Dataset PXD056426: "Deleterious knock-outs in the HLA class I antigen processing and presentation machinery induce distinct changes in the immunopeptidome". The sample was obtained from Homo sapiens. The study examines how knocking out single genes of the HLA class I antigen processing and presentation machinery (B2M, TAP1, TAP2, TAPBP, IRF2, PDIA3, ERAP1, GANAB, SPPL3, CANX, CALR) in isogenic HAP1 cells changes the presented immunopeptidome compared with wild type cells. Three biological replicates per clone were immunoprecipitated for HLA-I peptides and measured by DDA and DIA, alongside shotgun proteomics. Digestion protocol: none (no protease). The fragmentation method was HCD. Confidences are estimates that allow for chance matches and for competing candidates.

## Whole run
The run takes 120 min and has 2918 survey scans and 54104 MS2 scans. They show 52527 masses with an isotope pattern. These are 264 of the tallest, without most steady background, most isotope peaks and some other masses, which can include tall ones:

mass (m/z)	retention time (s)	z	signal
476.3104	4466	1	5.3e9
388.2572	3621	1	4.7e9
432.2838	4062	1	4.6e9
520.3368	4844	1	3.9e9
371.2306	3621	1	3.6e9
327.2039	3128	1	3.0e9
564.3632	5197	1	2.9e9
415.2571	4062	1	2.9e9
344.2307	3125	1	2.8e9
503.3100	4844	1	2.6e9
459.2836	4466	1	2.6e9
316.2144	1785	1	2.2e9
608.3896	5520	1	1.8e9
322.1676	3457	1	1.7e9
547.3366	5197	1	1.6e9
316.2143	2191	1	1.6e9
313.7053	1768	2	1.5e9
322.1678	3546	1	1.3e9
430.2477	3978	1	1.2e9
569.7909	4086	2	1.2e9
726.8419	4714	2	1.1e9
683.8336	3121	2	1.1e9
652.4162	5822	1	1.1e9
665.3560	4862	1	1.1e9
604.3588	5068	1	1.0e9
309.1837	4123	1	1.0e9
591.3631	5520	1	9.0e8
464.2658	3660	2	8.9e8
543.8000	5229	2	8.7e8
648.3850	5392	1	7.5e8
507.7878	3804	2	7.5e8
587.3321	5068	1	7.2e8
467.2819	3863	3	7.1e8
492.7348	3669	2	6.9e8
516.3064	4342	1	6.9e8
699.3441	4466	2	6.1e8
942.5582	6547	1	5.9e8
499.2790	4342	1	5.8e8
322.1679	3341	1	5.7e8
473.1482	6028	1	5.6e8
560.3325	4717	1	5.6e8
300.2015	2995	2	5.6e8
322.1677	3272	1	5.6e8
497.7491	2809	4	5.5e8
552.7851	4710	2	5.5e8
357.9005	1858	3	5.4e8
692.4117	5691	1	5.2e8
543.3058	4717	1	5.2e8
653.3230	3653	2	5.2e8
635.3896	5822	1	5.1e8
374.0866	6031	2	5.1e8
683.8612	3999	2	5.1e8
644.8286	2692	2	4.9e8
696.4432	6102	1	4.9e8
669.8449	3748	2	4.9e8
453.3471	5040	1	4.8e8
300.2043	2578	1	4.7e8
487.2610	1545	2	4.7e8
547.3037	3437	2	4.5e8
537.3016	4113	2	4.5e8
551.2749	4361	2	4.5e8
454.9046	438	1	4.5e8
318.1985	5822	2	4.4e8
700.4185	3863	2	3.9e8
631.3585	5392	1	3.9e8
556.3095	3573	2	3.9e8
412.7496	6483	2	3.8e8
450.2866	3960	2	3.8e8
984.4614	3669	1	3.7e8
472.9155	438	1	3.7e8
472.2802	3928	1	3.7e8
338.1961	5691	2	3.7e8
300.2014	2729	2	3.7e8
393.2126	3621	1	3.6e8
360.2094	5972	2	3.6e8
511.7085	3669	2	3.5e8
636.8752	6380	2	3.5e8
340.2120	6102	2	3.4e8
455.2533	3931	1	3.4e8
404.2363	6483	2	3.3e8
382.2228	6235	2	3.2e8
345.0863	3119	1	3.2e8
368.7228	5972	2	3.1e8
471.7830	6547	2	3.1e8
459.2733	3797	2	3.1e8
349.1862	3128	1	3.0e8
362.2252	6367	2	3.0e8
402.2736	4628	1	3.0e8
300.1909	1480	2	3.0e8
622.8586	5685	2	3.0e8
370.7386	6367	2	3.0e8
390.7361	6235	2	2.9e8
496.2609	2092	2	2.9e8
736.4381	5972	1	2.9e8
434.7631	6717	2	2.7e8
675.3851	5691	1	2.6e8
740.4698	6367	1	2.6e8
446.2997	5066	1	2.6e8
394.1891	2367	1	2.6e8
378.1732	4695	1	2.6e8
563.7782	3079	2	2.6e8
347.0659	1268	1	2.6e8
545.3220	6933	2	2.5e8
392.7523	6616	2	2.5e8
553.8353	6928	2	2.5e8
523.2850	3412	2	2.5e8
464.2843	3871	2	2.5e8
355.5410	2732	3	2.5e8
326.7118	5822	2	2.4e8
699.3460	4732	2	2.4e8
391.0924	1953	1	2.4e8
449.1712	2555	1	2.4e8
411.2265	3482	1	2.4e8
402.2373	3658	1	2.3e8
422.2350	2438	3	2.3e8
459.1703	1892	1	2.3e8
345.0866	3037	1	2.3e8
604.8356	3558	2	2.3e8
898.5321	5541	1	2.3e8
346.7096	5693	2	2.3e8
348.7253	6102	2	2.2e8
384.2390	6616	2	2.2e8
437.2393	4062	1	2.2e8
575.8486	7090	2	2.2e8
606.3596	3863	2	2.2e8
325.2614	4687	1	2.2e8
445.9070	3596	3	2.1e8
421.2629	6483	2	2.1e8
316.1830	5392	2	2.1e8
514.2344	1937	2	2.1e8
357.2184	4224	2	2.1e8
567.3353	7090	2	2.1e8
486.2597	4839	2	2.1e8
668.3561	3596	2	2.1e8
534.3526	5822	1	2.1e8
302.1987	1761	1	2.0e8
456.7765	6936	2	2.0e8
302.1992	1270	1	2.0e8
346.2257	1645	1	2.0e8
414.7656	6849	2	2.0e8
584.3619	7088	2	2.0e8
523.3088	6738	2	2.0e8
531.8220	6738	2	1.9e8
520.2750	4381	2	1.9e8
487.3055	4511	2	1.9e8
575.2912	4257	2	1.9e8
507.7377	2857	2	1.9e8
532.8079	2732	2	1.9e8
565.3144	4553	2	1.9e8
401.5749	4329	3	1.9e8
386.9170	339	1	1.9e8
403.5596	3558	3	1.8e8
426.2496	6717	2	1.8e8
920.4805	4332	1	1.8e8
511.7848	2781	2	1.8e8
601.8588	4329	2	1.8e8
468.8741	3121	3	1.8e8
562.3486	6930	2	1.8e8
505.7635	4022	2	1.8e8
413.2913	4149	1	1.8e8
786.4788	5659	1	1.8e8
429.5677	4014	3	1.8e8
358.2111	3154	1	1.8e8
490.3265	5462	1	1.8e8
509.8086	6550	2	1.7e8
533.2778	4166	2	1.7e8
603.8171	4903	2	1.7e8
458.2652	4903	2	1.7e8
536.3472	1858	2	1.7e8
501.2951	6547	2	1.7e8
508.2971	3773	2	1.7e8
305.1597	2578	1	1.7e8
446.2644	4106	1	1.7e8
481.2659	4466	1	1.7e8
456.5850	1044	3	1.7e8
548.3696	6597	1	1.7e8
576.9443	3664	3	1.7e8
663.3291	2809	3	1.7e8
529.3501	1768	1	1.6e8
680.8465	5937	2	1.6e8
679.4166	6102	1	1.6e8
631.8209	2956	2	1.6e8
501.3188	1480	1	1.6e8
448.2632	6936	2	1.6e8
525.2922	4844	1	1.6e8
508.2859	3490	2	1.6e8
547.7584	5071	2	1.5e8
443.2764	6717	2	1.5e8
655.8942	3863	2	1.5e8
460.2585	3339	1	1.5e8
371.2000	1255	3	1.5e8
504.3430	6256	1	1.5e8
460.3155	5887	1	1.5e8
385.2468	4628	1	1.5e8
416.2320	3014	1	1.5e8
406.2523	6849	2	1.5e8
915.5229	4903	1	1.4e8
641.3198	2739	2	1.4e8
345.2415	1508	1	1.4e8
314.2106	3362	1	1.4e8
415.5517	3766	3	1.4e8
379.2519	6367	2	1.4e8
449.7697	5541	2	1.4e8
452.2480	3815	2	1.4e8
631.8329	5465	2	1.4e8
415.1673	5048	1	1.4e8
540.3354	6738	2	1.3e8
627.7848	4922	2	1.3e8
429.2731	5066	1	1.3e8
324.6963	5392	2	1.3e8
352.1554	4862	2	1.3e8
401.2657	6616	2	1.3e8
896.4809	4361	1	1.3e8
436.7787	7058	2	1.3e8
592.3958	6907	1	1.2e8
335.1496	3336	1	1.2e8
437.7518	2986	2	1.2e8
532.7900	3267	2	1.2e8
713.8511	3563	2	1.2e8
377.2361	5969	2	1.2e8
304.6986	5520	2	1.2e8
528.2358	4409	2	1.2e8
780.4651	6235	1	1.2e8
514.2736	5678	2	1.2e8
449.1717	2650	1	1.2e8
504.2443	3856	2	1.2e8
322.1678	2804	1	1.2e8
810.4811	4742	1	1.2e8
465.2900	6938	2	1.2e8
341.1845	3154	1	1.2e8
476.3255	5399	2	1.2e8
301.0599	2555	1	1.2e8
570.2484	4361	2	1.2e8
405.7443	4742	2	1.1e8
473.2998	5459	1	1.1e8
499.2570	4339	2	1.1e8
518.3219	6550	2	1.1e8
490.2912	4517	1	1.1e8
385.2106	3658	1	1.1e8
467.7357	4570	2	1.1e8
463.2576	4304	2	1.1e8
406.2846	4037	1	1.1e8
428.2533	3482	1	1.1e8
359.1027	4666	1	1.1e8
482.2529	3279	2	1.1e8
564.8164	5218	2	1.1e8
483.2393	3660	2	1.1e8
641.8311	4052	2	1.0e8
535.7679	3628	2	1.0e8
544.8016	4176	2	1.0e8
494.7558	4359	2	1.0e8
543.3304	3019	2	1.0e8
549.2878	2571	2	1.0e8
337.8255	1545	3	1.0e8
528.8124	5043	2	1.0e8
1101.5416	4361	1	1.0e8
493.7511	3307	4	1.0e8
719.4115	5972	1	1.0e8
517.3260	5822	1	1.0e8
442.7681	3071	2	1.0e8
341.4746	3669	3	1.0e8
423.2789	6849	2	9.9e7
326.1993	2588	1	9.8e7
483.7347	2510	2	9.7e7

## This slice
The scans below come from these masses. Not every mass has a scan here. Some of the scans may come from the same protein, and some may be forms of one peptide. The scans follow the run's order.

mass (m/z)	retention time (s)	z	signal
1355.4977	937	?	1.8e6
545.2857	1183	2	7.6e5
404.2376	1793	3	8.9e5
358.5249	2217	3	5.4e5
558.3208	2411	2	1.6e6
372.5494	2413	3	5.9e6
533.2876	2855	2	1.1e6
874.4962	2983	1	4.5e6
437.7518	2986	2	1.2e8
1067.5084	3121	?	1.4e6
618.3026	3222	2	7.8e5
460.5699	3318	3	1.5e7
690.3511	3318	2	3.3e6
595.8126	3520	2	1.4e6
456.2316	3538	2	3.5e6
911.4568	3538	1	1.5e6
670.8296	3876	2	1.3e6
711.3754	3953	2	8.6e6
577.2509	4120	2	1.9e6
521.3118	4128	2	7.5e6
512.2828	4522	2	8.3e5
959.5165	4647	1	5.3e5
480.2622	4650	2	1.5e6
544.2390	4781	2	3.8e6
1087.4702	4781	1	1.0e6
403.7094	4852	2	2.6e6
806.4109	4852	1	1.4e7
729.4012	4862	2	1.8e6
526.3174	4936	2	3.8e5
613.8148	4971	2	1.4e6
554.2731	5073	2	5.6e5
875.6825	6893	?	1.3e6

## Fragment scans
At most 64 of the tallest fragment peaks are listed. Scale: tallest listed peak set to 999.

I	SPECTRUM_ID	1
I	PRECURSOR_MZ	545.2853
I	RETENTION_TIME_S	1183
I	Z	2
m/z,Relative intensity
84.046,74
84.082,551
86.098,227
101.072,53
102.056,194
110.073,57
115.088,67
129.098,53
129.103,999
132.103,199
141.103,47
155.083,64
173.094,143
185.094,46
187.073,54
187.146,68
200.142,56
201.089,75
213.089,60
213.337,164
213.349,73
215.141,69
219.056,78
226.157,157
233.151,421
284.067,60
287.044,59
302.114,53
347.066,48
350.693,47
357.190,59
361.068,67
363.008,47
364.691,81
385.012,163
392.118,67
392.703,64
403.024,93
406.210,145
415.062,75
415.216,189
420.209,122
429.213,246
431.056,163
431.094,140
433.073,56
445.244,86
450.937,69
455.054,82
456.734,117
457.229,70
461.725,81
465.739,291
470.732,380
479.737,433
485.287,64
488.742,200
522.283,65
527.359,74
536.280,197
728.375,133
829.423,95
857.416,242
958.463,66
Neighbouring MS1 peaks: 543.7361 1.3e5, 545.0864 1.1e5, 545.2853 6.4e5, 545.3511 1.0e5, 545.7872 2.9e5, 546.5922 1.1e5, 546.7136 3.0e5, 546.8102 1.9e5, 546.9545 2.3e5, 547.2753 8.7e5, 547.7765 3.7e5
Likeliest peptide: AERKGGEETL
Match probability: 0.99
Other possibilities: -
Source protein: Paralemmin-3 (PALM3, A6NDB9)
What each peak is: Imm-K-NH3 84.082, b9++ 479.737, y2+ 233.151, b9-H2O++ 470.732, b8++ 429.213, b8+ 857.416, Imm-L/I 86.098, y1+ 132.103, p-H2O++ 536.280, Imm-E 102.056, a2+ 173.094, b7+ 728.375, b8-H2O++ 420.209, a8+ 829.423, y8++ 445.244, b7++ 364.691, b2+ 201.089, Imm-E-H2O 84.046, y2-H2O+ 215.141, b9+ 958.463, b4+ 485.287, b3+ 357.190

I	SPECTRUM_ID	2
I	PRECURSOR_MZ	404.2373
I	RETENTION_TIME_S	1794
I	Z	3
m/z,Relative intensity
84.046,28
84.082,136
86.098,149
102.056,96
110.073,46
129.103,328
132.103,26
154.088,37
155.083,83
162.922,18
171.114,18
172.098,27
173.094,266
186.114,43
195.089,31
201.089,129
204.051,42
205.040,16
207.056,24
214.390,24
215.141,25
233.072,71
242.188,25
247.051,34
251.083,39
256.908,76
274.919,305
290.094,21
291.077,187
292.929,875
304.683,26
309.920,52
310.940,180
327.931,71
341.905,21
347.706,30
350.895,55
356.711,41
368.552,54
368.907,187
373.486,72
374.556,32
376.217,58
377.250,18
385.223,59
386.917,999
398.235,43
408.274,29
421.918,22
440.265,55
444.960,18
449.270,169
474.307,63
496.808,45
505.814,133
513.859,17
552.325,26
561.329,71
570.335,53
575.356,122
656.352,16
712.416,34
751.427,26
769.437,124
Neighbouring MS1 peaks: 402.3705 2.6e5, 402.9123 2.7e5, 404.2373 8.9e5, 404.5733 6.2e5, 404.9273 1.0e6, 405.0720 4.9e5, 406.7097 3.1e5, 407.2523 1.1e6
Likeliest peptide: AELKGHTSRVL
Match probability: 0.90
Other possibilities: -
Source protein: Cell division cycle protein 20 homolog (CDC20, Q12834)
What each peak is: a2+ 173.094, y8++ 449.270, Imm-L/I 86.098, Imm-K-NH3 84.082, y9++ 505.814, b2+ 201.089, y7+ 769.437, y5+ 575.356, Imm-E 102.056, y10-H2O++ 561.329, y4+ 474.307, y7++ 385.223, y7-H2O++ 376.217, y8-H2O++ 440.265, y10++ 570.335, Imm-H 110.073, y9-H2O++ 496.808, p-H2O+++ 398.235, y6++ 356.711, y6+ 712.416, y6-H2O++ 347.706, Imm-E-H2O 84.046, y1+ 132.103, y7-H2O+ 751.427

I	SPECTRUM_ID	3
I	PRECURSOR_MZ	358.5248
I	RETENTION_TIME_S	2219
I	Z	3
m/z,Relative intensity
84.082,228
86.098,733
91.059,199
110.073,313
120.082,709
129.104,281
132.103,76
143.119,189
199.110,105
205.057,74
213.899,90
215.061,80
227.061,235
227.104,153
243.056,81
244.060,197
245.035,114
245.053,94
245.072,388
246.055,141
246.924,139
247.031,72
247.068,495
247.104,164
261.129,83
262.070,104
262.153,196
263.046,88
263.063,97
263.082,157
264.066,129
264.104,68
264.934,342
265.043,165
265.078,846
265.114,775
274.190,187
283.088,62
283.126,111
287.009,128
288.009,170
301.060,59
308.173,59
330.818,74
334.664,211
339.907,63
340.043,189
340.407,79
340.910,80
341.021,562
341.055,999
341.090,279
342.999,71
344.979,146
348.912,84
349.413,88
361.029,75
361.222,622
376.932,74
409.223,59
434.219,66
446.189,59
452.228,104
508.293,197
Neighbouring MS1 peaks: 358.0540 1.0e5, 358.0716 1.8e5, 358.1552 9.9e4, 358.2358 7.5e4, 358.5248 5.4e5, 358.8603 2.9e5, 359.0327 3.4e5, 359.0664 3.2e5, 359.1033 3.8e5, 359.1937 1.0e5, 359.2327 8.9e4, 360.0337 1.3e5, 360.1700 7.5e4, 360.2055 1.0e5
Likeliest peptide: GLHSGNFSRV
Match probability: 0.99
Other possibilities: -
Source protein: Protein FAM83D (FAM83D, Q9H4H8)
What each peak is: Imm-L/I 86.098, Imm-F 120.082, y3+ 361.222, Imm-H 110.073, y4+ 508.293, a2+ 143.119, y2+ 274.190, b5+ 452.228, b5-H2O+ 434.219, b3+ 308.173

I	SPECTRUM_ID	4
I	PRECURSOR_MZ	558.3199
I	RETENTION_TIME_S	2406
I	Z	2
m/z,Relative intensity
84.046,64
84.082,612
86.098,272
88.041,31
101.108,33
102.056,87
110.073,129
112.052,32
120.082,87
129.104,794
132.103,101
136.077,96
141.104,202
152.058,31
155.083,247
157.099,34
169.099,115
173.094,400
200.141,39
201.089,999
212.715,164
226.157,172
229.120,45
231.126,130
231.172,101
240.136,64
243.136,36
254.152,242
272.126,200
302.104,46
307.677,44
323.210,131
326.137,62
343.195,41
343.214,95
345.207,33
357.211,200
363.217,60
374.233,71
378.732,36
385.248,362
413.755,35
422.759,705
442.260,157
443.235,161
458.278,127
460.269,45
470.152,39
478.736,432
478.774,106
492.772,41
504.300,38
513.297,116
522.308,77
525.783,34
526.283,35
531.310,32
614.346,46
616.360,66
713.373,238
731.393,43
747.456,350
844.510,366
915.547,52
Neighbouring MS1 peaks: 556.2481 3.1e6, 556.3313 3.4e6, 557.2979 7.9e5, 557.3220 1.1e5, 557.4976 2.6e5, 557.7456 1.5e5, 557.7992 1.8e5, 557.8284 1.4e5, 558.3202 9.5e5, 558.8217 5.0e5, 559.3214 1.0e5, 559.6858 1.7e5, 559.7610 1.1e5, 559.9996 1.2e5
Likeliest peptide: AEAPPKHPGVL
Match probability: 0.99
Other possibilities: -
Source protein: BAG family molecular chaperone regulator 3 (BAG3, O95817)
What each peak is: b2+ 201.089, int GV-CO 129.104, y8++ 422.759, Imm-K-NH3 84.082, a2+ 173.094, y8+ 844.510, y4+ 385.248, y7+ 747.456, Imm-L/I 86.098, int PG 155.083, int PGV 254.152, b7-H2O+ 713.373, int AP-CO 141.104, b3+ 272.126, int PK 226.157, b9++ 443.235, int PPK 323.210, Imm-H 110.073, y9++ 458.278, int AP 169.099, y2+ 231.172, y1+ 132.103, Imm-E 102.056, y5+ 522.308, y7++ 374.233, int PKHPGV 616.360, Imm-E-H2O 84.046, int PKH 363.217, y9+ 915.547, int PPKHPG 614.346, int PPKH 460.269, b7+ 731.393, b10++ 492.772, int GV 157.099, Imm-K 101.108

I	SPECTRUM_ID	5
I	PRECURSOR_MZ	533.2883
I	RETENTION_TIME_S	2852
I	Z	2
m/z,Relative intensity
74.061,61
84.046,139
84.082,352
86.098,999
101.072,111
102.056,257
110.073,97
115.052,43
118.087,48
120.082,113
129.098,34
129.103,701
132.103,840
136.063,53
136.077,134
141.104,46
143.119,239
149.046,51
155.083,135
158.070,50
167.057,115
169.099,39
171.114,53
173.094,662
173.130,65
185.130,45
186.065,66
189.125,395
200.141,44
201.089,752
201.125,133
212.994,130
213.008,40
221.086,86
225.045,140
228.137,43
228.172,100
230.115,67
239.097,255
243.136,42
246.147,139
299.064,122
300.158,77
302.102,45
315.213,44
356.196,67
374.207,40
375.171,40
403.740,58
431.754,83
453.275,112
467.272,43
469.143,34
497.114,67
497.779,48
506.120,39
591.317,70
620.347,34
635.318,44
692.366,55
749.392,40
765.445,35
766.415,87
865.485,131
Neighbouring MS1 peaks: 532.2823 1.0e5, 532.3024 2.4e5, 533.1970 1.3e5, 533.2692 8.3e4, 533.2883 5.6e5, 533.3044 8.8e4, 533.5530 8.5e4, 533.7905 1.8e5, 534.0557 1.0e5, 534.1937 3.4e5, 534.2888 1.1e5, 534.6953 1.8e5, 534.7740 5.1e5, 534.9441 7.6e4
Likeliest peptide: AEVKYTQGGL
Match probability: 0.99
Other possibilities: -
Source protein: ER membrane protein complex subunit 2 (EMC2, Q15006)
What each peak is: Imm-L/I 86.098, y1+ 132.103, b2+ 201.089, a2+ 173.094, y2+ 189.125, Imm-K-NH3 84.082, Imm-E 102.056, Imm-E-H2O 84.046, y3+ 246.147, Imm-Y 136.077, y8+ 865.485, Imm-Q 101.072, int VK 228.172, y7+ 766.415, b3+ 300.158, b5+ 591.317, int TQ 230.115, y4-H2O+ 356.196, Imm-T 74.061, b6+ 692.366, y2-H2O+ 171.114, int GG 115.052, y3-H2O+ 228.137, y7-NH3+ 749.392, y4+ 374.207

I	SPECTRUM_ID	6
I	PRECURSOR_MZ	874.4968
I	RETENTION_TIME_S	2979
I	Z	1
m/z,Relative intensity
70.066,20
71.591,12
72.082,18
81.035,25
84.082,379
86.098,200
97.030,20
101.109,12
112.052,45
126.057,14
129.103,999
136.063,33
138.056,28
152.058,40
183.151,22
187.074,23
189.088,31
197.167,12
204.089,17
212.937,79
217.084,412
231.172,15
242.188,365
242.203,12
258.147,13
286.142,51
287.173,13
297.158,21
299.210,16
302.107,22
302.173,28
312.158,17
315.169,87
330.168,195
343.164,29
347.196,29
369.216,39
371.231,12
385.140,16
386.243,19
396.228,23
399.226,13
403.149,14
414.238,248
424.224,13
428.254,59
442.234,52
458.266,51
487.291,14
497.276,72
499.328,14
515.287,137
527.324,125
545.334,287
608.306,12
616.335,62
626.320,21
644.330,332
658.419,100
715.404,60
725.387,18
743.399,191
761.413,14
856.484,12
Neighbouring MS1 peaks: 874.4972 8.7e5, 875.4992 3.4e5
Likeliest peptide: SEIKGEVL
Match probability: 0.99
Other possibilities: -
Source protein: Protein OS-9 (OS9, Q13438)
What each peak is: b2+ 217.084, Imm-K-NH3 84.082, int IK 242.188, b6+ 644.330, y5+ 545.334, int KGEV 414.238, Imm-L/I 86.098, b3+ 330.168, b7+ 743.399, b5+ 515.287, y5-H2O+ 527.324, y6+ 658.419, int KGE 315.169, b5-H2O+ 497.276, a6+ 616.335, a7+ 715.404, int EIKG 428.254, b4+ 458.266, int GEV 286.142, a2+ 189.088, a3+ 302.173, int GE 187.074, int KGE-H2O 297.158, b6-H2O+ 626.320, b7-H2O+ 725.387, Imm-V 72.082, int IKG 299.210, y2+ 231.172, a5+ 487.291, y4-H2O+ 399.226, Imm-K 101.109, p-H2O+ 856.484, int EIK 371.231

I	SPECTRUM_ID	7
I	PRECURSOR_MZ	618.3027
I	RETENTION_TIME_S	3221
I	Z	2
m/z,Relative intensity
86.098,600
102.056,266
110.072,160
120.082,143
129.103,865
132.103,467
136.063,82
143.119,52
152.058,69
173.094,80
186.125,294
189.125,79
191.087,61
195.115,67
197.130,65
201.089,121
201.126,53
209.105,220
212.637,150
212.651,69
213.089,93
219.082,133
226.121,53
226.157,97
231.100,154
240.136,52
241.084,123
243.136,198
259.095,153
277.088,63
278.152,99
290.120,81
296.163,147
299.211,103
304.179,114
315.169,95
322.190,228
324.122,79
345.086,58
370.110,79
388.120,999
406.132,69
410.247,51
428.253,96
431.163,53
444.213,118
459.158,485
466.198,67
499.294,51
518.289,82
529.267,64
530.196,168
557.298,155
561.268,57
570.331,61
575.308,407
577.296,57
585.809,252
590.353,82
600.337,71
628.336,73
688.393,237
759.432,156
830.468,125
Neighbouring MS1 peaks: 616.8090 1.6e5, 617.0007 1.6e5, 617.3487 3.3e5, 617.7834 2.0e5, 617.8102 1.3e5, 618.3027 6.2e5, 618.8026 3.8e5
Likeliest peptide: EEM[Oxidation]AALGKEEL
Match probability: 0.99
Other possibilities: -
Source protein: Coiled-coil domain-containing protein 85B (CCDC85B, Q15834)
What each peak is: b3-H2O+ 388.120, Imm-L/I 86.098, b4-H2O+ 459.158, y1+ 132.103, y5+ 575.308, int GK 186.125, a1+ 102.056, y6+ 688.393, y2-H2O+ 243.136, b5-H2O+ 530.196, y7+ 759.432, y5-H2O+ 557.298, a2+ 231.100, b2+ 259.095, int M[Oxidation]A 219.082, y8+ 830.468, b2-H2O+ 241.084, int GKEE 444.213, int LGK 299.211, int LGKE 428.253, int GKE 315.169, y4+ 518.289, int M[Oxidation]AA 290.120, b3+ 406.132, int EM[Oxidation] 277.088, int M[Oxidation]A-CO 191.087

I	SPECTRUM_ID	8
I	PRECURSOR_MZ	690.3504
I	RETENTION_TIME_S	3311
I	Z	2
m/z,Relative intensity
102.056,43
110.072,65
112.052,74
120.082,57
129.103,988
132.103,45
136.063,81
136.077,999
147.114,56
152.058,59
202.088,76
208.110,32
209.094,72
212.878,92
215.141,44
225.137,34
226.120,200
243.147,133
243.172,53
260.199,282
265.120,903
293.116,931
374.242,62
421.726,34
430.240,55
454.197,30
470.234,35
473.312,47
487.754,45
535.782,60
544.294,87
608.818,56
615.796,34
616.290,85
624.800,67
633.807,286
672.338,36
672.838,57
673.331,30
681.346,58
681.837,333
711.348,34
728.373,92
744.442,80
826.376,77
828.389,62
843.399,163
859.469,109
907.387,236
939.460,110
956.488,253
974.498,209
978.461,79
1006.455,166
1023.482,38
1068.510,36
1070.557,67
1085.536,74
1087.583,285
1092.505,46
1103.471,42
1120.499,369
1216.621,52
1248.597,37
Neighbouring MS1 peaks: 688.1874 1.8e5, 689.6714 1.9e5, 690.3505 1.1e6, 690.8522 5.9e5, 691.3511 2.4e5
Likeliest peptide: YEIDDRDVNKI
Match probability: 0.99
Other possibilities: -
Source protein: La-related protein 1 (LARP1, Q6PKG0)
What each peak is: Imm-Y 136.077, b2+ 293.116, a2+ 265.120, b9+ 1120.499, p-NH3++ 681.837, y9+ 1087.583, y2+ 260.199, y8-H2O+ 956.488, b7+ 907.387, y8+ 974.498, b8+ 1006.455, int NK 243.147, y7+ 859.469, y9++ 544.294, b10-NH3++ 616.290, y6+ 744.442, a8+ 978.461, b10++ 624.800, y9-NH3+ 1070.557, y3+ 374.242, y9-NH3++ 535.782, p-H2O++ 681.346, y10++ 608.818, y7++ 430.240, y2-NH3+ 243.172, y10+ 1216.621, y4+ 473.312, a9+ 1092.505, y8++ 487.754, y1+ 132.103, Imm-E 102.056, b9-NH3+ 1103.471, b10+ 1248.597, b10-H2O++ 615.796, y7-NH3++ 421.726, b7++ 454.197

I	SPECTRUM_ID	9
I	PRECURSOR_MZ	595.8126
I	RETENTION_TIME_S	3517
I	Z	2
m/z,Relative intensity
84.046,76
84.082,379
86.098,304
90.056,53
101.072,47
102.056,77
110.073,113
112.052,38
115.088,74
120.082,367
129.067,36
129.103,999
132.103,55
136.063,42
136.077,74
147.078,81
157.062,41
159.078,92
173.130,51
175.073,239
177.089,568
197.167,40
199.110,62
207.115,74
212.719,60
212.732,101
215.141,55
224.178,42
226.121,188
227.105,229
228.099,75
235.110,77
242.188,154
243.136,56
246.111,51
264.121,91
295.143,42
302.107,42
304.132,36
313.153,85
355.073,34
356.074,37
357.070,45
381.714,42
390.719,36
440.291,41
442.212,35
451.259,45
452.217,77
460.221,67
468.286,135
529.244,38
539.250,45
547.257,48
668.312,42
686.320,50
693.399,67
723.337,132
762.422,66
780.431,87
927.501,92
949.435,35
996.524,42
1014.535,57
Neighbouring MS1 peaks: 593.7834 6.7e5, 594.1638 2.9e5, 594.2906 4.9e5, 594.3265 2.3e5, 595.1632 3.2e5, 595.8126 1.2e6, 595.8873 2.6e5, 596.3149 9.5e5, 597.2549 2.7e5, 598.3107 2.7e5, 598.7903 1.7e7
Likeliest peptide: KLPEPQSFSSA
Match probability: 0.99
Other possibilities: -
Source protein: Spartin (SPART, Q8N0X7)
What each peak is: y2+ 177.089, Imm-K-NH3 84.082, Imm-F 120.082, Imm-L/I 86.098, b2+ 242.188, b4+ 468.286, y7+ 723.337, y2-H2O+ 159.078, b8+ 927.501, y3+ 264.121, b7+ 780.431, int PQS 313.153, int PEPQ 452.217, Imm-E 102.056, Imm-E-H2O 84.046, int PQSF 460.221, b6+ 693.399, b7-H2O+ 762.422, b9+ 1014.535, y1+ 90.056, y3-H2O+ 246.111, int PEPQSF 686.320, int PQSFS 547.257, Imm-Q 101.072, b4-NH3+ 451.259, int PEPQS 539.250, b2-H2O+ 224.178, int PQS-H2O 295.143, b7-H2O++ 381.714, b9-H2O+ 996.524, a4+ 440.291, b7++ 390.719, y9+ 949.435

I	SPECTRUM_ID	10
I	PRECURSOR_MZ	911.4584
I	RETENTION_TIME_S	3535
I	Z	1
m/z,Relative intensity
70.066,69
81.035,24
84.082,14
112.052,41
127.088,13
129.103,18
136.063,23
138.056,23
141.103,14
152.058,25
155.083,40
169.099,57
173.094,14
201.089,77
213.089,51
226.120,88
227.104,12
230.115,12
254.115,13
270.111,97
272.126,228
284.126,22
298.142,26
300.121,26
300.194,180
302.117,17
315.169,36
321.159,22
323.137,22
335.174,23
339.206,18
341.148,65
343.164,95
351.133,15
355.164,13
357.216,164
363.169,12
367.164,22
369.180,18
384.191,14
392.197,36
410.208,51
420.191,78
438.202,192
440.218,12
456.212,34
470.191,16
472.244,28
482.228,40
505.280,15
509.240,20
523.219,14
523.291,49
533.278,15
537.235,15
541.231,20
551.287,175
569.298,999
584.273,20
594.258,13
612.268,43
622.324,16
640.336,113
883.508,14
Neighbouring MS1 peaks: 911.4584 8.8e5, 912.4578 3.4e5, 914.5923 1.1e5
Likeliest peptide: AEAAPDGPAL
Match probability: 0.99
Other possibilities: -
Source protein: ATP-dependent RNA helicase DDX51 (DDX51, Q8N8A6)
What each peak is: y6+ 569.298, b3+ 272.126, int PDGPA 438.202, y3+ 300.194, y6-H2O+ 551.287, y4+ 357.216, y7+ 640.336, int PDG 270.111, b4+ 343.164, int GPA 226.120, b2+ 201.089, Imm-P 70.066, int APDG 341.148, int AP 169.099, int PD 213.089, b7+ 612.268, int GP 155.083, a4+ 315.169, y5+ 472.244, int PDGP 367.164, int APD 284.126, a7+ 584.273, int EAAP 369.180, y4-H2O+ 339.206, y7-H2O+ 622.324, b6-H2O+ 537.235, a2+ 173.094, int AP-CO 141.103, int GP-CO 127.088, b7-H2O+ 594.258, int AAPD 355.164, b5+ 440.218

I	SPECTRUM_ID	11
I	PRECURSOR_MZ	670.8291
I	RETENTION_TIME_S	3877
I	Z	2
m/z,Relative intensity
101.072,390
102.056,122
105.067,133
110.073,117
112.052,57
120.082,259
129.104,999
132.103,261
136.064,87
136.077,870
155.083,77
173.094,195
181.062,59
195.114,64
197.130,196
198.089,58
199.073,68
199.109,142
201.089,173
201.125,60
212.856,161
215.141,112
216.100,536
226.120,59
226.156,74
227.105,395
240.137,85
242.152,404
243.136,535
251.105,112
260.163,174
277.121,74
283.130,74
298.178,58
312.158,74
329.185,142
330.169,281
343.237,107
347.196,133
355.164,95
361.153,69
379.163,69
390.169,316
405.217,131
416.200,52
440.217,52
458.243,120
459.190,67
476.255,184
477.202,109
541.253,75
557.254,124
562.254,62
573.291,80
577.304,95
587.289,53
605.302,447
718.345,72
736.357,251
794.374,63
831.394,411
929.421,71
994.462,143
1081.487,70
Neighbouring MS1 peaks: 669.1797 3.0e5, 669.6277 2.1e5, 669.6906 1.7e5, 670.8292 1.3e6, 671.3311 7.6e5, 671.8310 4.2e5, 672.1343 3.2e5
Likeliest peptide: AEKFEPEYSQI
Match probability: 0.99
Other possibilities: -
Source protein: La-related protein 1 (LARP1, Q6PKG0)
What each peak is: Imm-Y 136.077, int SQ 216.100, y2-NH3+ 243.136, b5+ 605.302, b7+ 831.394, y2-H2O+ 242.152, int EP 227.105, Imm-Q 101.072, int PEY 390.169, y3-NH3+ 330.169, y1+ 132.103, Imm-F 120.082, y6+ 736.357, a2+ 173.094, b4+ 476.255, y2+ 260.163, b2+ 201.089, b8+ 994.462, b3+ 329.185, int EP-CO 199.109, y3+ 347.196, int EKF 405.217, Imm-E 102.056, b4-H2O+ 458.243, int YS 251.105, int PEYS 477.202, a5+ 577.304, b9++ 541.253, int FE 277.121, b3-NH3+ 312.158, y6-H2O+ 718.345, b9+ 1081.487, int YSQ-H2O 361.153, int YSQ 379.163, int SQ-H2O 198.089, b5-H2O+ 587.289, b7++ 416.200

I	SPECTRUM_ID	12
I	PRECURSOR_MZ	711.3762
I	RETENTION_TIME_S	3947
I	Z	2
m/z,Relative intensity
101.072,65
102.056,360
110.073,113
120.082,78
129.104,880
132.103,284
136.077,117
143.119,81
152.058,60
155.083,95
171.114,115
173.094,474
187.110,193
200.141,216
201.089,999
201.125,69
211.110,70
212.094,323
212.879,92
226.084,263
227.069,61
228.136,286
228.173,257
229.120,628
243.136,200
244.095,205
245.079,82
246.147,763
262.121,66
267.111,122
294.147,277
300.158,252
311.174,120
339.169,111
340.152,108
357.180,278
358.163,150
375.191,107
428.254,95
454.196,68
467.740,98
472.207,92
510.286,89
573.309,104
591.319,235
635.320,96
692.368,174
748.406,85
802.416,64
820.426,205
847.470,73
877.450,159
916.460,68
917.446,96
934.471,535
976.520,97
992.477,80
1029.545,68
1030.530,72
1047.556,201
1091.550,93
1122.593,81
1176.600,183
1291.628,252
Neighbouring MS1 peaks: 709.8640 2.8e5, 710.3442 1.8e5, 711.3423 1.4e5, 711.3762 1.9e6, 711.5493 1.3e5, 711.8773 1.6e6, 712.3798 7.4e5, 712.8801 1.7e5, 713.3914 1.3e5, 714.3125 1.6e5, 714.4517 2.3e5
Against scan 5, the neutral mass is about 356.18 Da heavier. Shared peaks include that scan's b2+, b3+, b5+, b6+ and y1+. Moved by the same mass: that scan's y7+ to 1122.593 (y10+ here).
Likeliest peptide: AEVKYTQGGLENL
Match probability: 0.99
Other possibilities: -
Source protein: ER membrane protein complex subunit 2 (EMC2, Q15006)
What each peak is: b2+ 201.089, y2+ 246.147, y2-NH3+ 229.120, b9+ 934.471, a2+ 173.094, Imm-E 102.056, y2-H2O+ 228.136, y1+ 132.103, y3-H2O+ 357.180, int EN-H2O 226.084, int VK 228.173, b3+ 300.158, b5+ 591.319, int EN 244.095, b7+ 820.426, b10+ 1047.556, int LE 243.136, b11+ 1176.600, b6+ 692.368, b8+ 877.450, y3-NH3+ 358.163, Imm-Y 136.077, int GL 171.114, y3+ 375.191, b5-H2O+ 573.309, b9++ 467.740, b9-NH3+ 917.446, b4+ 428.254, y10+ 1122.593, int GL-CO 143.119, b10-NH3+ 1030.530, b10-H2O+ 1029.545, b9-H2O+ 916.460, Imm-Q 101.072, b7-H2O+ 802.416

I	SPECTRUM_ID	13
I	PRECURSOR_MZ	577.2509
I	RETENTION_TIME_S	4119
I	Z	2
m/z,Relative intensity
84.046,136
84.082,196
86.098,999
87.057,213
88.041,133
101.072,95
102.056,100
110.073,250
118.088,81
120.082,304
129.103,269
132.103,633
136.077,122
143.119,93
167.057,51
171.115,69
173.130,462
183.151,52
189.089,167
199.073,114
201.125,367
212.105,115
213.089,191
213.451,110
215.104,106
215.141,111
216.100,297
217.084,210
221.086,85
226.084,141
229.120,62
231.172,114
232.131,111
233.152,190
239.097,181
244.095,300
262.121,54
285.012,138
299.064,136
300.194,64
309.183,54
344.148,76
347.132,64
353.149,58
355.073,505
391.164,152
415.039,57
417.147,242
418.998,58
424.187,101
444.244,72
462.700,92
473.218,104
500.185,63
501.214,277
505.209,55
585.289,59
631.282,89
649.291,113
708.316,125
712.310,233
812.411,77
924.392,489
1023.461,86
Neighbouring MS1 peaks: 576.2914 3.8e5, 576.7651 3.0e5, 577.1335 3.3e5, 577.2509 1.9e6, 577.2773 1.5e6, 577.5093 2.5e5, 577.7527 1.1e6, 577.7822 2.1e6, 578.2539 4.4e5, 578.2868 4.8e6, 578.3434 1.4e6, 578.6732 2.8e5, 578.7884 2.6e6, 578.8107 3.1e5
Likeliest peptide: NEFNPM[Oxidation]GDTL
Match probability: 0.99
Other possibilities: -
Source protein: DNA damage-binding protein 2 (DDB2, Q92466)
What each peak is: Imm-L/I 86.098, y1+ 132.103, Imm-F 120.082, b2+ 244.095, a2+ 216.100, int PM[Oxidation]GD 417.147, a1+ 87.057, y2+ 233.152, b3+ 391.164, b2-H2O+ 226.084, Imm-E-H2O 84.046, Imm-D 88.041, y6+ 649.291, y2-H2O+ 215.141, Imm-E 102.056, y6-H2O+ 631.282, y6-CH4SO+ 585.289, b4+ 505.209
Further peaks fit a co-eluting peptide: SEFHPNPDVL (2+, m/z 577.78): b2+ 217.084, y2+ 231.172, b4+ 501.214, b6+ 712.310, b8+ 924.392, b9+ 1023.461

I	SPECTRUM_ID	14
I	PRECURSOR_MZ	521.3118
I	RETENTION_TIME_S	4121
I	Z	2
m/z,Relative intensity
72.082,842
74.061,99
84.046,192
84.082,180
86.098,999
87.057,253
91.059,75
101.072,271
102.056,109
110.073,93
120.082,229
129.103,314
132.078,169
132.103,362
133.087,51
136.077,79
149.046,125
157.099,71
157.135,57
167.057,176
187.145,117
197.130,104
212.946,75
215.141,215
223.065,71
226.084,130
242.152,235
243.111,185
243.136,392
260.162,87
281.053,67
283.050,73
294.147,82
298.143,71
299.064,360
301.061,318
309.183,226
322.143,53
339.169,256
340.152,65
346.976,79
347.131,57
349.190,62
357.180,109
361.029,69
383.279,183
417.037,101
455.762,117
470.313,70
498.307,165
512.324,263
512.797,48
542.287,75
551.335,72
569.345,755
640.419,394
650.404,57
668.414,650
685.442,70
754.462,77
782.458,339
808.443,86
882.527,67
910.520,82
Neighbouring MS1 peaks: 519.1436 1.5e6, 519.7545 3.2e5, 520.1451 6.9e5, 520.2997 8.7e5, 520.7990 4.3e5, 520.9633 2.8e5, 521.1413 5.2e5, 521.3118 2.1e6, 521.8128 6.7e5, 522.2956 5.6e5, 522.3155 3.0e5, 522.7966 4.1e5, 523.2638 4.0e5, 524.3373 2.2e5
Likeliest peptide: RLLEGVNQL
Match probability: 0.99
Other possibilities: -
Source protein: Cleavage and polyadenylation specificity factor subunit 1 (CPSF1, Q10570)
What each peak is: Imm-L/I 86.098, Imm-V 72.082, b5+ 569.345, b6+ 668.414, a6+ 640.419, y2-NH3+ 243.136, y1+ 132.103, b7+ 782.458, int GV-CO 129.103, Imm-Q 101.072, b4+ 512.324, Imm-N 87.057, y2-H2O+ 242.152, Imm-E-H2O 84.046, int NQ 243.111, b3+ 383.279, b8++ 455.762, y3-NH3+ 357.180, Imm-E 102.056, y2+ 260.162, b8+ 910.520, a7+ 754.462, b5-H2O+ 551.335, int GV 157.099, a8+ 882.527, b6-H2O+ 650.404, p-NH3++ 512.797

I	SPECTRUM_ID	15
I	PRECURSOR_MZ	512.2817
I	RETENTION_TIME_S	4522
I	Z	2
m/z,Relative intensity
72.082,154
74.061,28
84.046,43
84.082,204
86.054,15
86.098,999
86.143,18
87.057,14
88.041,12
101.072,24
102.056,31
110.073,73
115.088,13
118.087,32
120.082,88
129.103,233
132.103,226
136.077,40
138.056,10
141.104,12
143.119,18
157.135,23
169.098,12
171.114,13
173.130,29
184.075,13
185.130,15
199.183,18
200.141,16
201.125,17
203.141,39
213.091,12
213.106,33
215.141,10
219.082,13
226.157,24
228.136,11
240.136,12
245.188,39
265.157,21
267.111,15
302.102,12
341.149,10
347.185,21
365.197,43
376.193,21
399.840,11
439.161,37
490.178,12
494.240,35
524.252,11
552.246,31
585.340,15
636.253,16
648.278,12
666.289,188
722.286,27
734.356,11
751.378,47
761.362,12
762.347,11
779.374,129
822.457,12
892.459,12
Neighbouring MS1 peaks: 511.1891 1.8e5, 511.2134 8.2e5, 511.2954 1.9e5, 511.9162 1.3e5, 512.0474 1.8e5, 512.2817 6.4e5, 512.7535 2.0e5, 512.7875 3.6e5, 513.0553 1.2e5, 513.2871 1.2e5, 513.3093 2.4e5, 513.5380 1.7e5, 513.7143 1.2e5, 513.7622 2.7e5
Likeliest peptide: NLHEGDIIL
Match probability: 0.99
Other possibilities: -
Source protein: Tight junction protein 2 (TJP2, Q9UDY2)
What each peak is: Imm-L/I 86.098, y1+ 132.103, b6+ 666.289, b7+ 779.374, Imm-H 110.073, a7+ 751.378, Imm-E-H2O 84.046, b3+ 365.197, y2+ 245.188, int HEGD 439.161, b4+ 494.240, Imm-E 102.056, b3-H2O+ 347.185, a2+ 200.141, int HE 267.111, a1+ 87.057, b7-H2O+ 761.362, b6-H2O+ 648.278, int EGD 302.102, Imm-D 88.041, b8+ 892.459, b7-NH3+ 762.347, b2+ 228.136

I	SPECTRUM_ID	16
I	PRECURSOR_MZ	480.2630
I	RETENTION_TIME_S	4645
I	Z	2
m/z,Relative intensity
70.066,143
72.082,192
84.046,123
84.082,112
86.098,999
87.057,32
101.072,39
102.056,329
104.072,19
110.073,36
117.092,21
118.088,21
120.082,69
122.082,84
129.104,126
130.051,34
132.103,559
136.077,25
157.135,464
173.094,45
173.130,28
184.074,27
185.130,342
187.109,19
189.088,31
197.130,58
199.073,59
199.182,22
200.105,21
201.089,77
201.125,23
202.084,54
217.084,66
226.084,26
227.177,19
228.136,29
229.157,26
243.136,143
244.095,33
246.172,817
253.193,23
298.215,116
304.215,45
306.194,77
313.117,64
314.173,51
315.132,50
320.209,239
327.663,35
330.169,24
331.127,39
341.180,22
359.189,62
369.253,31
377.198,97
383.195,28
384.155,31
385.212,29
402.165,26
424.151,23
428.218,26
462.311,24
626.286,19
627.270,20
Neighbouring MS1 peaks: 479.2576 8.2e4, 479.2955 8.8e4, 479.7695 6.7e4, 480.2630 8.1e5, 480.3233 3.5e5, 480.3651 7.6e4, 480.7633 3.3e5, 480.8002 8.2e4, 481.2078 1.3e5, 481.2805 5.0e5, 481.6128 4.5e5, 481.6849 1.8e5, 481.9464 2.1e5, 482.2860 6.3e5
Likeliest peptide: ALLAENSEL
Match probability: 0.98
Other possibilities: -
Source protein: Cyclic AMP-dependent transcription factor ATF-6 beta (ATF6B, Q99941)
What each peak is: Imm-L/I 86.098, y1+ 132.103, a2+ 157.135, b2+ 185.130, Imm-E 102.056, y2-H2O+ 243.136, Imm-E-H2O 84.046, b3+ 298.215, int AE 201.089, int SE 217.084, int ENS-H2O 313.117, int SE-H2O 199.073, int NS 202.084, int LAE 314.173, int AEN 315.132, int AE-CO 173.094, int ENS 331.127, int EN 244.095, Imm-N 87.057, b4+ 369.253, int SE-CO 189.088, int NS-H2O 184.074, int AENS 402.165, int LAEN 428.218, int EN-H2O 226.084, y3-H2O+ 330.169, int LL-CO 199.182, int LL 227.177

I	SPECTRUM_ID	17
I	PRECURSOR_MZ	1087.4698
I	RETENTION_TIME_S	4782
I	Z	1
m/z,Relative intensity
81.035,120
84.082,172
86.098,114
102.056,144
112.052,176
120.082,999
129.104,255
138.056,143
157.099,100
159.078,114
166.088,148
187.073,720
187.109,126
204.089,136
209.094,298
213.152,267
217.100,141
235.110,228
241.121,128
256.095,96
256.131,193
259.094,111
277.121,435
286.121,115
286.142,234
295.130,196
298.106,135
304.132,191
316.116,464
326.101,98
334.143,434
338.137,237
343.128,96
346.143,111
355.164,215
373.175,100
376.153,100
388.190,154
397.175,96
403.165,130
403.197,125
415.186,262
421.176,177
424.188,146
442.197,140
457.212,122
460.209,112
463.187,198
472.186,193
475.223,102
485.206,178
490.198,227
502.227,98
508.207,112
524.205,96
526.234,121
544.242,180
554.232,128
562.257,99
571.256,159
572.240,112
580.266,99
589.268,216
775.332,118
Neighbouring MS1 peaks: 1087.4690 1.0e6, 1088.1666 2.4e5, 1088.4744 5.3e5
Likeliest peptide: GEFSSVGEEF
Match probability: 0.99
Other possibilities: -
Source protein: Spartin (SPART, Q8N0X7)
What each peak is: Imm-F 120.082, b2+ 187.073, int GEE 316.116, y2-H2O+ 277.121, b3+ 334.143, int VGEE 415.186, int VGE 286.142, b5-H2O+ 490.198, b6-H2O+ 589.268, y4-H2O+ 463.187, y2+ 295.130, b4+ 421.176, y1+ 166.088, Imm-E 102.056, int GEE-H2O 298.106, b8-H2O+ 775.332, a2+ 159.078, b5+ 508.207, int SVGE 373.175, y5-H2O+ 562.257, y5+ 580.266

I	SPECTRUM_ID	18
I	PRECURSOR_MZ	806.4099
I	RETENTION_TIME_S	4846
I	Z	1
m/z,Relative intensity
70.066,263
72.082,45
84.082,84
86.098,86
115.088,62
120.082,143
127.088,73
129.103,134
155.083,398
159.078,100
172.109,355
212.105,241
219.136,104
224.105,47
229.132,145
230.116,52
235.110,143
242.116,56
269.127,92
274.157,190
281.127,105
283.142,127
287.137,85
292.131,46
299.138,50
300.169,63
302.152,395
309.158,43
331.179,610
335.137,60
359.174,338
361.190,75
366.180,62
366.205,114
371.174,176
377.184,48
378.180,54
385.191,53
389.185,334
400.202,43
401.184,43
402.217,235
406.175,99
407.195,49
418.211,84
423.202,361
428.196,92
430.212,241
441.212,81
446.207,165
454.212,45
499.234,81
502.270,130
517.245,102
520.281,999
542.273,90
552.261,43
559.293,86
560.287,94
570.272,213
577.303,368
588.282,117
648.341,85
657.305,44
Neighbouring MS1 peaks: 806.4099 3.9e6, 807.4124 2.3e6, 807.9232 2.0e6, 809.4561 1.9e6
Likeliest peptide: SAAGPGFSL
Match probability: 0.99
Other possibilities: -
Source protein: Cyclin-dependent kinase 11A (CDK11A, Q9UQ88) (or a close relative)
What each peak is: y5+ 520.281, int PGF 302.152, y6+ 577.303, b6-H2O+ 423.202, int GPGF 359.174, int PGFS 389.185, Imm-P 70.066, int GPG 212.105, b7-H2O+ 570.272, Imm-F 120.082, y5-H2O+ 502.270, int AGPG 283.142, b7+ 588.282, y3+ 366.205, y2+ 219.136, b2+ 159.078, a7+ 560.287, b4-H2O+ 269.127, Imm-L/I 86.098, y6-H2O+ 559.293, y7+ 648.341, b4+ 287.137, b6+ 441.212, b5-H2O+ 366.180, b3+ 230.116, int GFS 292.131, b8-H2O+ 657.305

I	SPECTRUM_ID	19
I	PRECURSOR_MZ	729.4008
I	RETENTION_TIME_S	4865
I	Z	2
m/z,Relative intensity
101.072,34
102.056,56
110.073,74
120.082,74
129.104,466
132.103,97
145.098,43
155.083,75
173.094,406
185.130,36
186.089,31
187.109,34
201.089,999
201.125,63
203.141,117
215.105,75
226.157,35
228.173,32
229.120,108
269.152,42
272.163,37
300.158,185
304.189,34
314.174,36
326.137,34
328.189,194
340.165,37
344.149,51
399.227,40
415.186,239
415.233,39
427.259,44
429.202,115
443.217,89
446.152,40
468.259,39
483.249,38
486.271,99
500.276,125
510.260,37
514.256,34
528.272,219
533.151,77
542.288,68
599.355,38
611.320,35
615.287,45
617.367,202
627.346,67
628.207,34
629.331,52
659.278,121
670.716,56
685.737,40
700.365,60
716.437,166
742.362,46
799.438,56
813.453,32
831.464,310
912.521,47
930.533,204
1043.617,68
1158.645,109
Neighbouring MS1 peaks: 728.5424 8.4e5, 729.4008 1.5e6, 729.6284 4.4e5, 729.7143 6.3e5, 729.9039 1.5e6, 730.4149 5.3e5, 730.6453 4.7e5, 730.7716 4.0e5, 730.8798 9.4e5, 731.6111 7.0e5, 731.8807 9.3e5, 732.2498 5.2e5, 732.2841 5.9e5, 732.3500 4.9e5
Likeliest peptide: AEVDLVDVKGQTAL
Match probability: 0.99
Other possibilities: -
Source protein: Ankyrin repeat and SOCS box protein 1 (ASB1, Q9Y576)
What each peak is: b2+ 201.089, a2+ 173.094, y8+ 831.464, b4+ 415.186, b5+ 528.272, y9+ 930.533, y6+ 617.367, int VDL 328.189, b3+ 300.158, y7+ 716.437, a5+ 500.276, y2+ 203.141, y11+ 1158.645, int EV 229.120, y1+ 132.103, int DLVD 443.217, int VD 215.105, y10+ 1043.617, b6+ 627.346, int EV-CO 201.125, Imm-E 102.056, int EVD 344.149, y9-H2O+ 912.521, b7+ 742.362, int VDLV 427.259, int KGQT 415.233, y6-H2O+ 599.355, a3+ 272.163, b5-H2O+ 510.260, y2-H2O+ 185.130, int VDV 314.174, int EVD-H2O 326.137, Imm-Q 101.072, int VD-CO 187.109, y3+ 304.189, int VK 228.173, y8-H2O+ 813.453, int GQ 186.089

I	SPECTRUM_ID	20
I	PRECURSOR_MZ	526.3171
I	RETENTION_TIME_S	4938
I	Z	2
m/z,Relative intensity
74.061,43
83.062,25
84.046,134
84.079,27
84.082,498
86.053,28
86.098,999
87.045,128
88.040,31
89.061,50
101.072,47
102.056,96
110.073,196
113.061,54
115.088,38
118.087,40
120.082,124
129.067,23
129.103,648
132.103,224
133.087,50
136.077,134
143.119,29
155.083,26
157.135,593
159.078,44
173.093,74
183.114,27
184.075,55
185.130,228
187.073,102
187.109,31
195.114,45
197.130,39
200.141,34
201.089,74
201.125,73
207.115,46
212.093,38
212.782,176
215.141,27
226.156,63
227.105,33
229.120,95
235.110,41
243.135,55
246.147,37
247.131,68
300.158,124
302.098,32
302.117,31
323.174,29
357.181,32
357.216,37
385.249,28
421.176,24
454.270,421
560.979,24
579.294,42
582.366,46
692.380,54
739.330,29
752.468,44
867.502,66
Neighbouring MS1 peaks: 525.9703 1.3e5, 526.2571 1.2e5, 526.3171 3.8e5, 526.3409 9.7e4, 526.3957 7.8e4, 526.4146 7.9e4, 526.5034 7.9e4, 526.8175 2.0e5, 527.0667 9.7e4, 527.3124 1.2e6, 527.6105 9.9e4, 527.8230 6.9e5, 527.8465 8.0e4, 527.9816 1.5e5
Likeliest peptide: ALDGLKPPQL
Match probability: 0.99
Other possibilities: -
Source protein: Methyltransferase-like protein 25B (METTL25B, Q96FB5)
What each peak is: Imm-L/I 86.098, a2+ 157.135, Imm-K-NH3 84.082, y4+ 454.270, b2+ 185.130, y1+ 132.103, Imm-Q-NH3 84.046, b3+ 300.158, int LD 229.120, int LD-CO 201.125, y8+ 867.502, int KP 226.156, y2-NH3+ 243.135, Imm-Q 101.072, y5+ 582.366, int PP 195.114, y7+ 752.468, y3+ 357.216, b4+ 357.181, Imm-D 88.040, int PPQ 323.174

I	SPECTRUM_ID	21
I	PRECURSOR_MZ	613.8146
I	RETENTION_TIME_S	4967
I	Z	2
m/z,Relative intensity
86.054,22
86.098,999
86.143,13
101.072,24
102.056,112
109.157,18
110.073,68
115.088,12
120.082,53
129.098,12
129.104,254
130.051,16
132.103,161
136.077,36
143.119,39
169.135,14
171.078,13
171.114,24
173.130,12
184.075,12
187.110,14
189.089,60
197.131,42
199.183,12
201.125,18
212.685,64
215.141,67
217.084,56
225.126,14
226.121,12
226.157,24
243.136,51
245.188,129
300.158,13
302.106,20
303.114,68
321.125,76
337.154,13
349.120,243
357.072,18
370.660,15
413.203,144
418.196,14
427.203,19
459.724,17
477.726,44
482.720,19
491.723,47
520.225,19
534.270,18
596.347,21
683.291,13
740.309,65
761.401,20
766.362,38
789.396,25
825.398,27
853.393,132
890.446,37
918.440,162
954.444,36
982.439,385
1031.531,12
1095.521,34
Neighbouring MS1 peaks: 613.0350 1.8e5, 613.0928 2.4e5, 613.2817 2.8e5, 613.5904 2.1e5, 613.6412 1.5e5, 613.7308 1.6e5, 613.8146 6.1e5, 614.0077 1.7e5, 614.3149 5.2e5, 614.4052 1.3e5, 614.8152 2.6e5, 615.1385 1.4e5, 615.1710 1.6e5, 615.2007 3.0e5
Likeliest peptide: SEM[Oxidation]RYGIEIL
Match probability: 0.99
Other possibilities: -
Source protein: Protein OS-9 (OS9, Q13438)
What each peak is: Imm-L/I 86.098, b8+ 982.439, b8-CH4SO+ 918.440, y1+ 132.103, b7+ 853.393, y2+ 245.188, Imm-E 102.056, int IE-CO 215.141, b6+ 740.309, a2+ 189.089, b2+ 217.084, int IE 243.136, b8++ 491.723, int GI-CO 143.119, a8+ 954.444, Imm-Y 136.077, b9+ 1095.521, a7+ 825.398, b7-CH4SO+ 789.396, int GI 171.114, b7++ 427.203, b4+ 520.225, b8-H2O++ 482.720, b6++ 370.660, int IE-H2O 225.126, b7-H2O++ 418.196, int GIE 300.158, b5+ 683.291, b9-CH4SO+ 1031.531

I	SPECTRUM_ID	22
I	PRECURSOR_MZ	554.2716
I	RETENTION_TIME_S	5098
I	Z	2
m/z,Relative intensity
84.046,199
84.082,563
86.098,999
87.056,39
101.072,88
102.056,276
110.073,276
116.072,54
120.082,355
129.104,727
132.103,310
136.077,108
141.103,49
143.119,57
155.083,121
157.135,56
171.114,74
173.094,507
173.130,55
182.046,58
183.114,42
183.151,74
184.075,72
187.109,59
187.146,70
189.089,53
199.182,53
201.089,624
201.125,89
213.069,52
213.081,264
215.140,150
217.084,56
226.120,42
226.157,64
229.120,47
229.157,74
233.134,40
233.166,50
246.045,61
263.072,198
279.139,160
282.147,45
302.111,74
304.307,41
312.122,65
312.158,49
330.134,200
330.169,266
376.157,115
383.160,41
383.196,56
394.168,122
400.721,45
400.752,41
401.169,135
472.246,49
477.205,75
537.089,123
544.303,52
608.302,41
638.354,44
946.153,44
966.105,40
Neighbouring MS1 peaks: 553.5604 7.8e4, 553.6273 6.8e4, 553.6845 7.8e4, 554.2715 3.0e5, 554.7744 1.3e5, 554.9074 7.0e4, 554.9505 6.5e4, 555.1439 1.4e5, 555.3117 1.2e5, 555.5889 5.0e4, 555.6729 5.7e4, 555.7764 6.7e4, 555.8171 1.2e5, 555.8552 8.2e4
Likeliest peptide: AEEAVTLDM[Oxidation]L
Match probability: 0.99
Other possibilities: -
Source protein: ATP synthase F(1) complex subunit delta, mitochondrial (ATP5F1D, P30049)
What each peak is: Imm-L/I 86.098, b2+ 201.089, a2+ 173.094, y1+ 132.103, Imm-E 102.056, y3-CH4SO+ 330.169, b3+ 330.134, Imm-E-H2O 84.046, y2+ 279.139, y2-CH4SO+ 215.140, b4+ 401.169, y3+ 394.168, y3-H2O+ 376.157, int TLDM[Oxidation] 477.205, b3-H2O+ 312.122, y5-CH4SO+ 544.303, b4-H2O+ 383.160, y5+ 608.302

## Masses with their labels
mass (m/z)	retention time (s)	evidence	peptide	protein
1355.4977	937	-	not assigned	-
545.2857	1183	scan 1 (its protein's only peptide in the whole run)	AERKGGEETL	PALM3 (rests on one peptide)
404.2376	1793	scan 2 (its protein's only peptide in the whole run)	AELKGHTSRVL	CDC20 (rests on one peptide)
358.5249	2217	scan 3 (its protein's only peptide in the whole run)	GLHSGNFSRV	FAM83D (rests on one peptide)
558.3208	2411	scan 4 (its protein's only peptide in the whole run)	AEAPPKHPGVL	BAG3 (rests on one peptide)
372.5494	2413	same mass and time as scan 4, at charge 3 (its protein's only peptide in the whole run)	AEAPPKHPGVL	BAG3 (rests on one peptide)
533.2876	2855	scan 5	AEVKYTQGGL	EMC2
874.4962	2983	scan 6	SEIKGEVL	OS9
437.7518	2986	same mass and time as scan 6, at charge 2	SEIKGEVL	OS9
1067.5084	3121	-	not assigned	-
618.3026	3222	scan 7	EEM[Oxidation]AALGKEEL	CCDC85B
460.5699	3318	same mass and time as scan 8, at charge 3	YEIDDRDVNKI	LARP1
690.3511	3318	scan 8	YEIDDRDVNKI	LARP1
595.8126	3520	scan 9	KLPEPQSFSSA	SPART
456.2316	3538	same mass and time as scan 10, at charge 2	AEAAPDGPAL	DDX51
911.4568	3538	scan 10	AEAAPDGPAL	DDX51
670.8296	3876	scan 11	AEKFEPEYSQI	LARP1
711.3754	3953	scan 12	AEVKYTQGGLENL	EMC2
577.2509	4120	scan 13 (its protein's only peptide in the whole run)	NEFNPM[Oxidation]GDTL	DDB2 (rests on one peptide)
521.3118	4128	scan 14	RLLEGVNQL	CPSF1
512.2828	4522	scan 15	NLHEGDIIL	TJP2
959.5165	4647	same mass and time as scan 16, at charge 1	ALLAENSEL	ATF6B
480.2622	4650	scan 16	ALLAENSEL	ATF6B
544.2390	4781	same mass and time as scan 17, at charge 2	GEFSSVGEEF	SPART
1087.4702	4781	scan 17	GEFSSVGEEF	SPART
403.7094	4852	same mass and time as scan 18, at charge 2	SAAGPGFSL	CDK11A (or a close relative)
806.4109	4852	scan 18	SAAGPGFSL	CDK11A (or a close relative)
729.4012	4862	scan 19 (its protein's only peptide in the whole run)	AEVDLVDVKGQTAL	ASB1 (rests on one peptide)
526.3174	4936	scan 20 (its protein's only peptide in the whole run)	ALDGLKPPQL	METTL25B (rests on one peptide)
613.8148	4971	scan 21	SEM[Oxidation]RYGIEIL	OS9
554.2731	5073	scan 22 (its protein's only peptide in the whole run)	AEEAVTLDM[Oxidation]L	ATP5F1D (rests on one peptide)
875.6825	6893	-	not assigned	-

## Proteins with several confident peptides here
- Scans 5 and 12: 2 peptides of ER membrane protein complex subunit 2 (EMC2, Q15006). These scans cover residues 196-208 of its 297 residues.
- Scans 6 and 21: 2 peptides of Protein OS-9 (OS9, Q13438). These scans cover residues 37-46 and 136-143 of its 667 residues.
- Scans 8 and 11: 2 peptides of La-related protein 1 (LARP1, Q6PKG0). These scans cover residues 633-643 and 692-702 of its 1096 residues.
- Scans 9 and 17: 2 peptides of Spartin (SPART, Q8N0X7). These scans cover residues 125-135 and 192-201 of its 666 residues.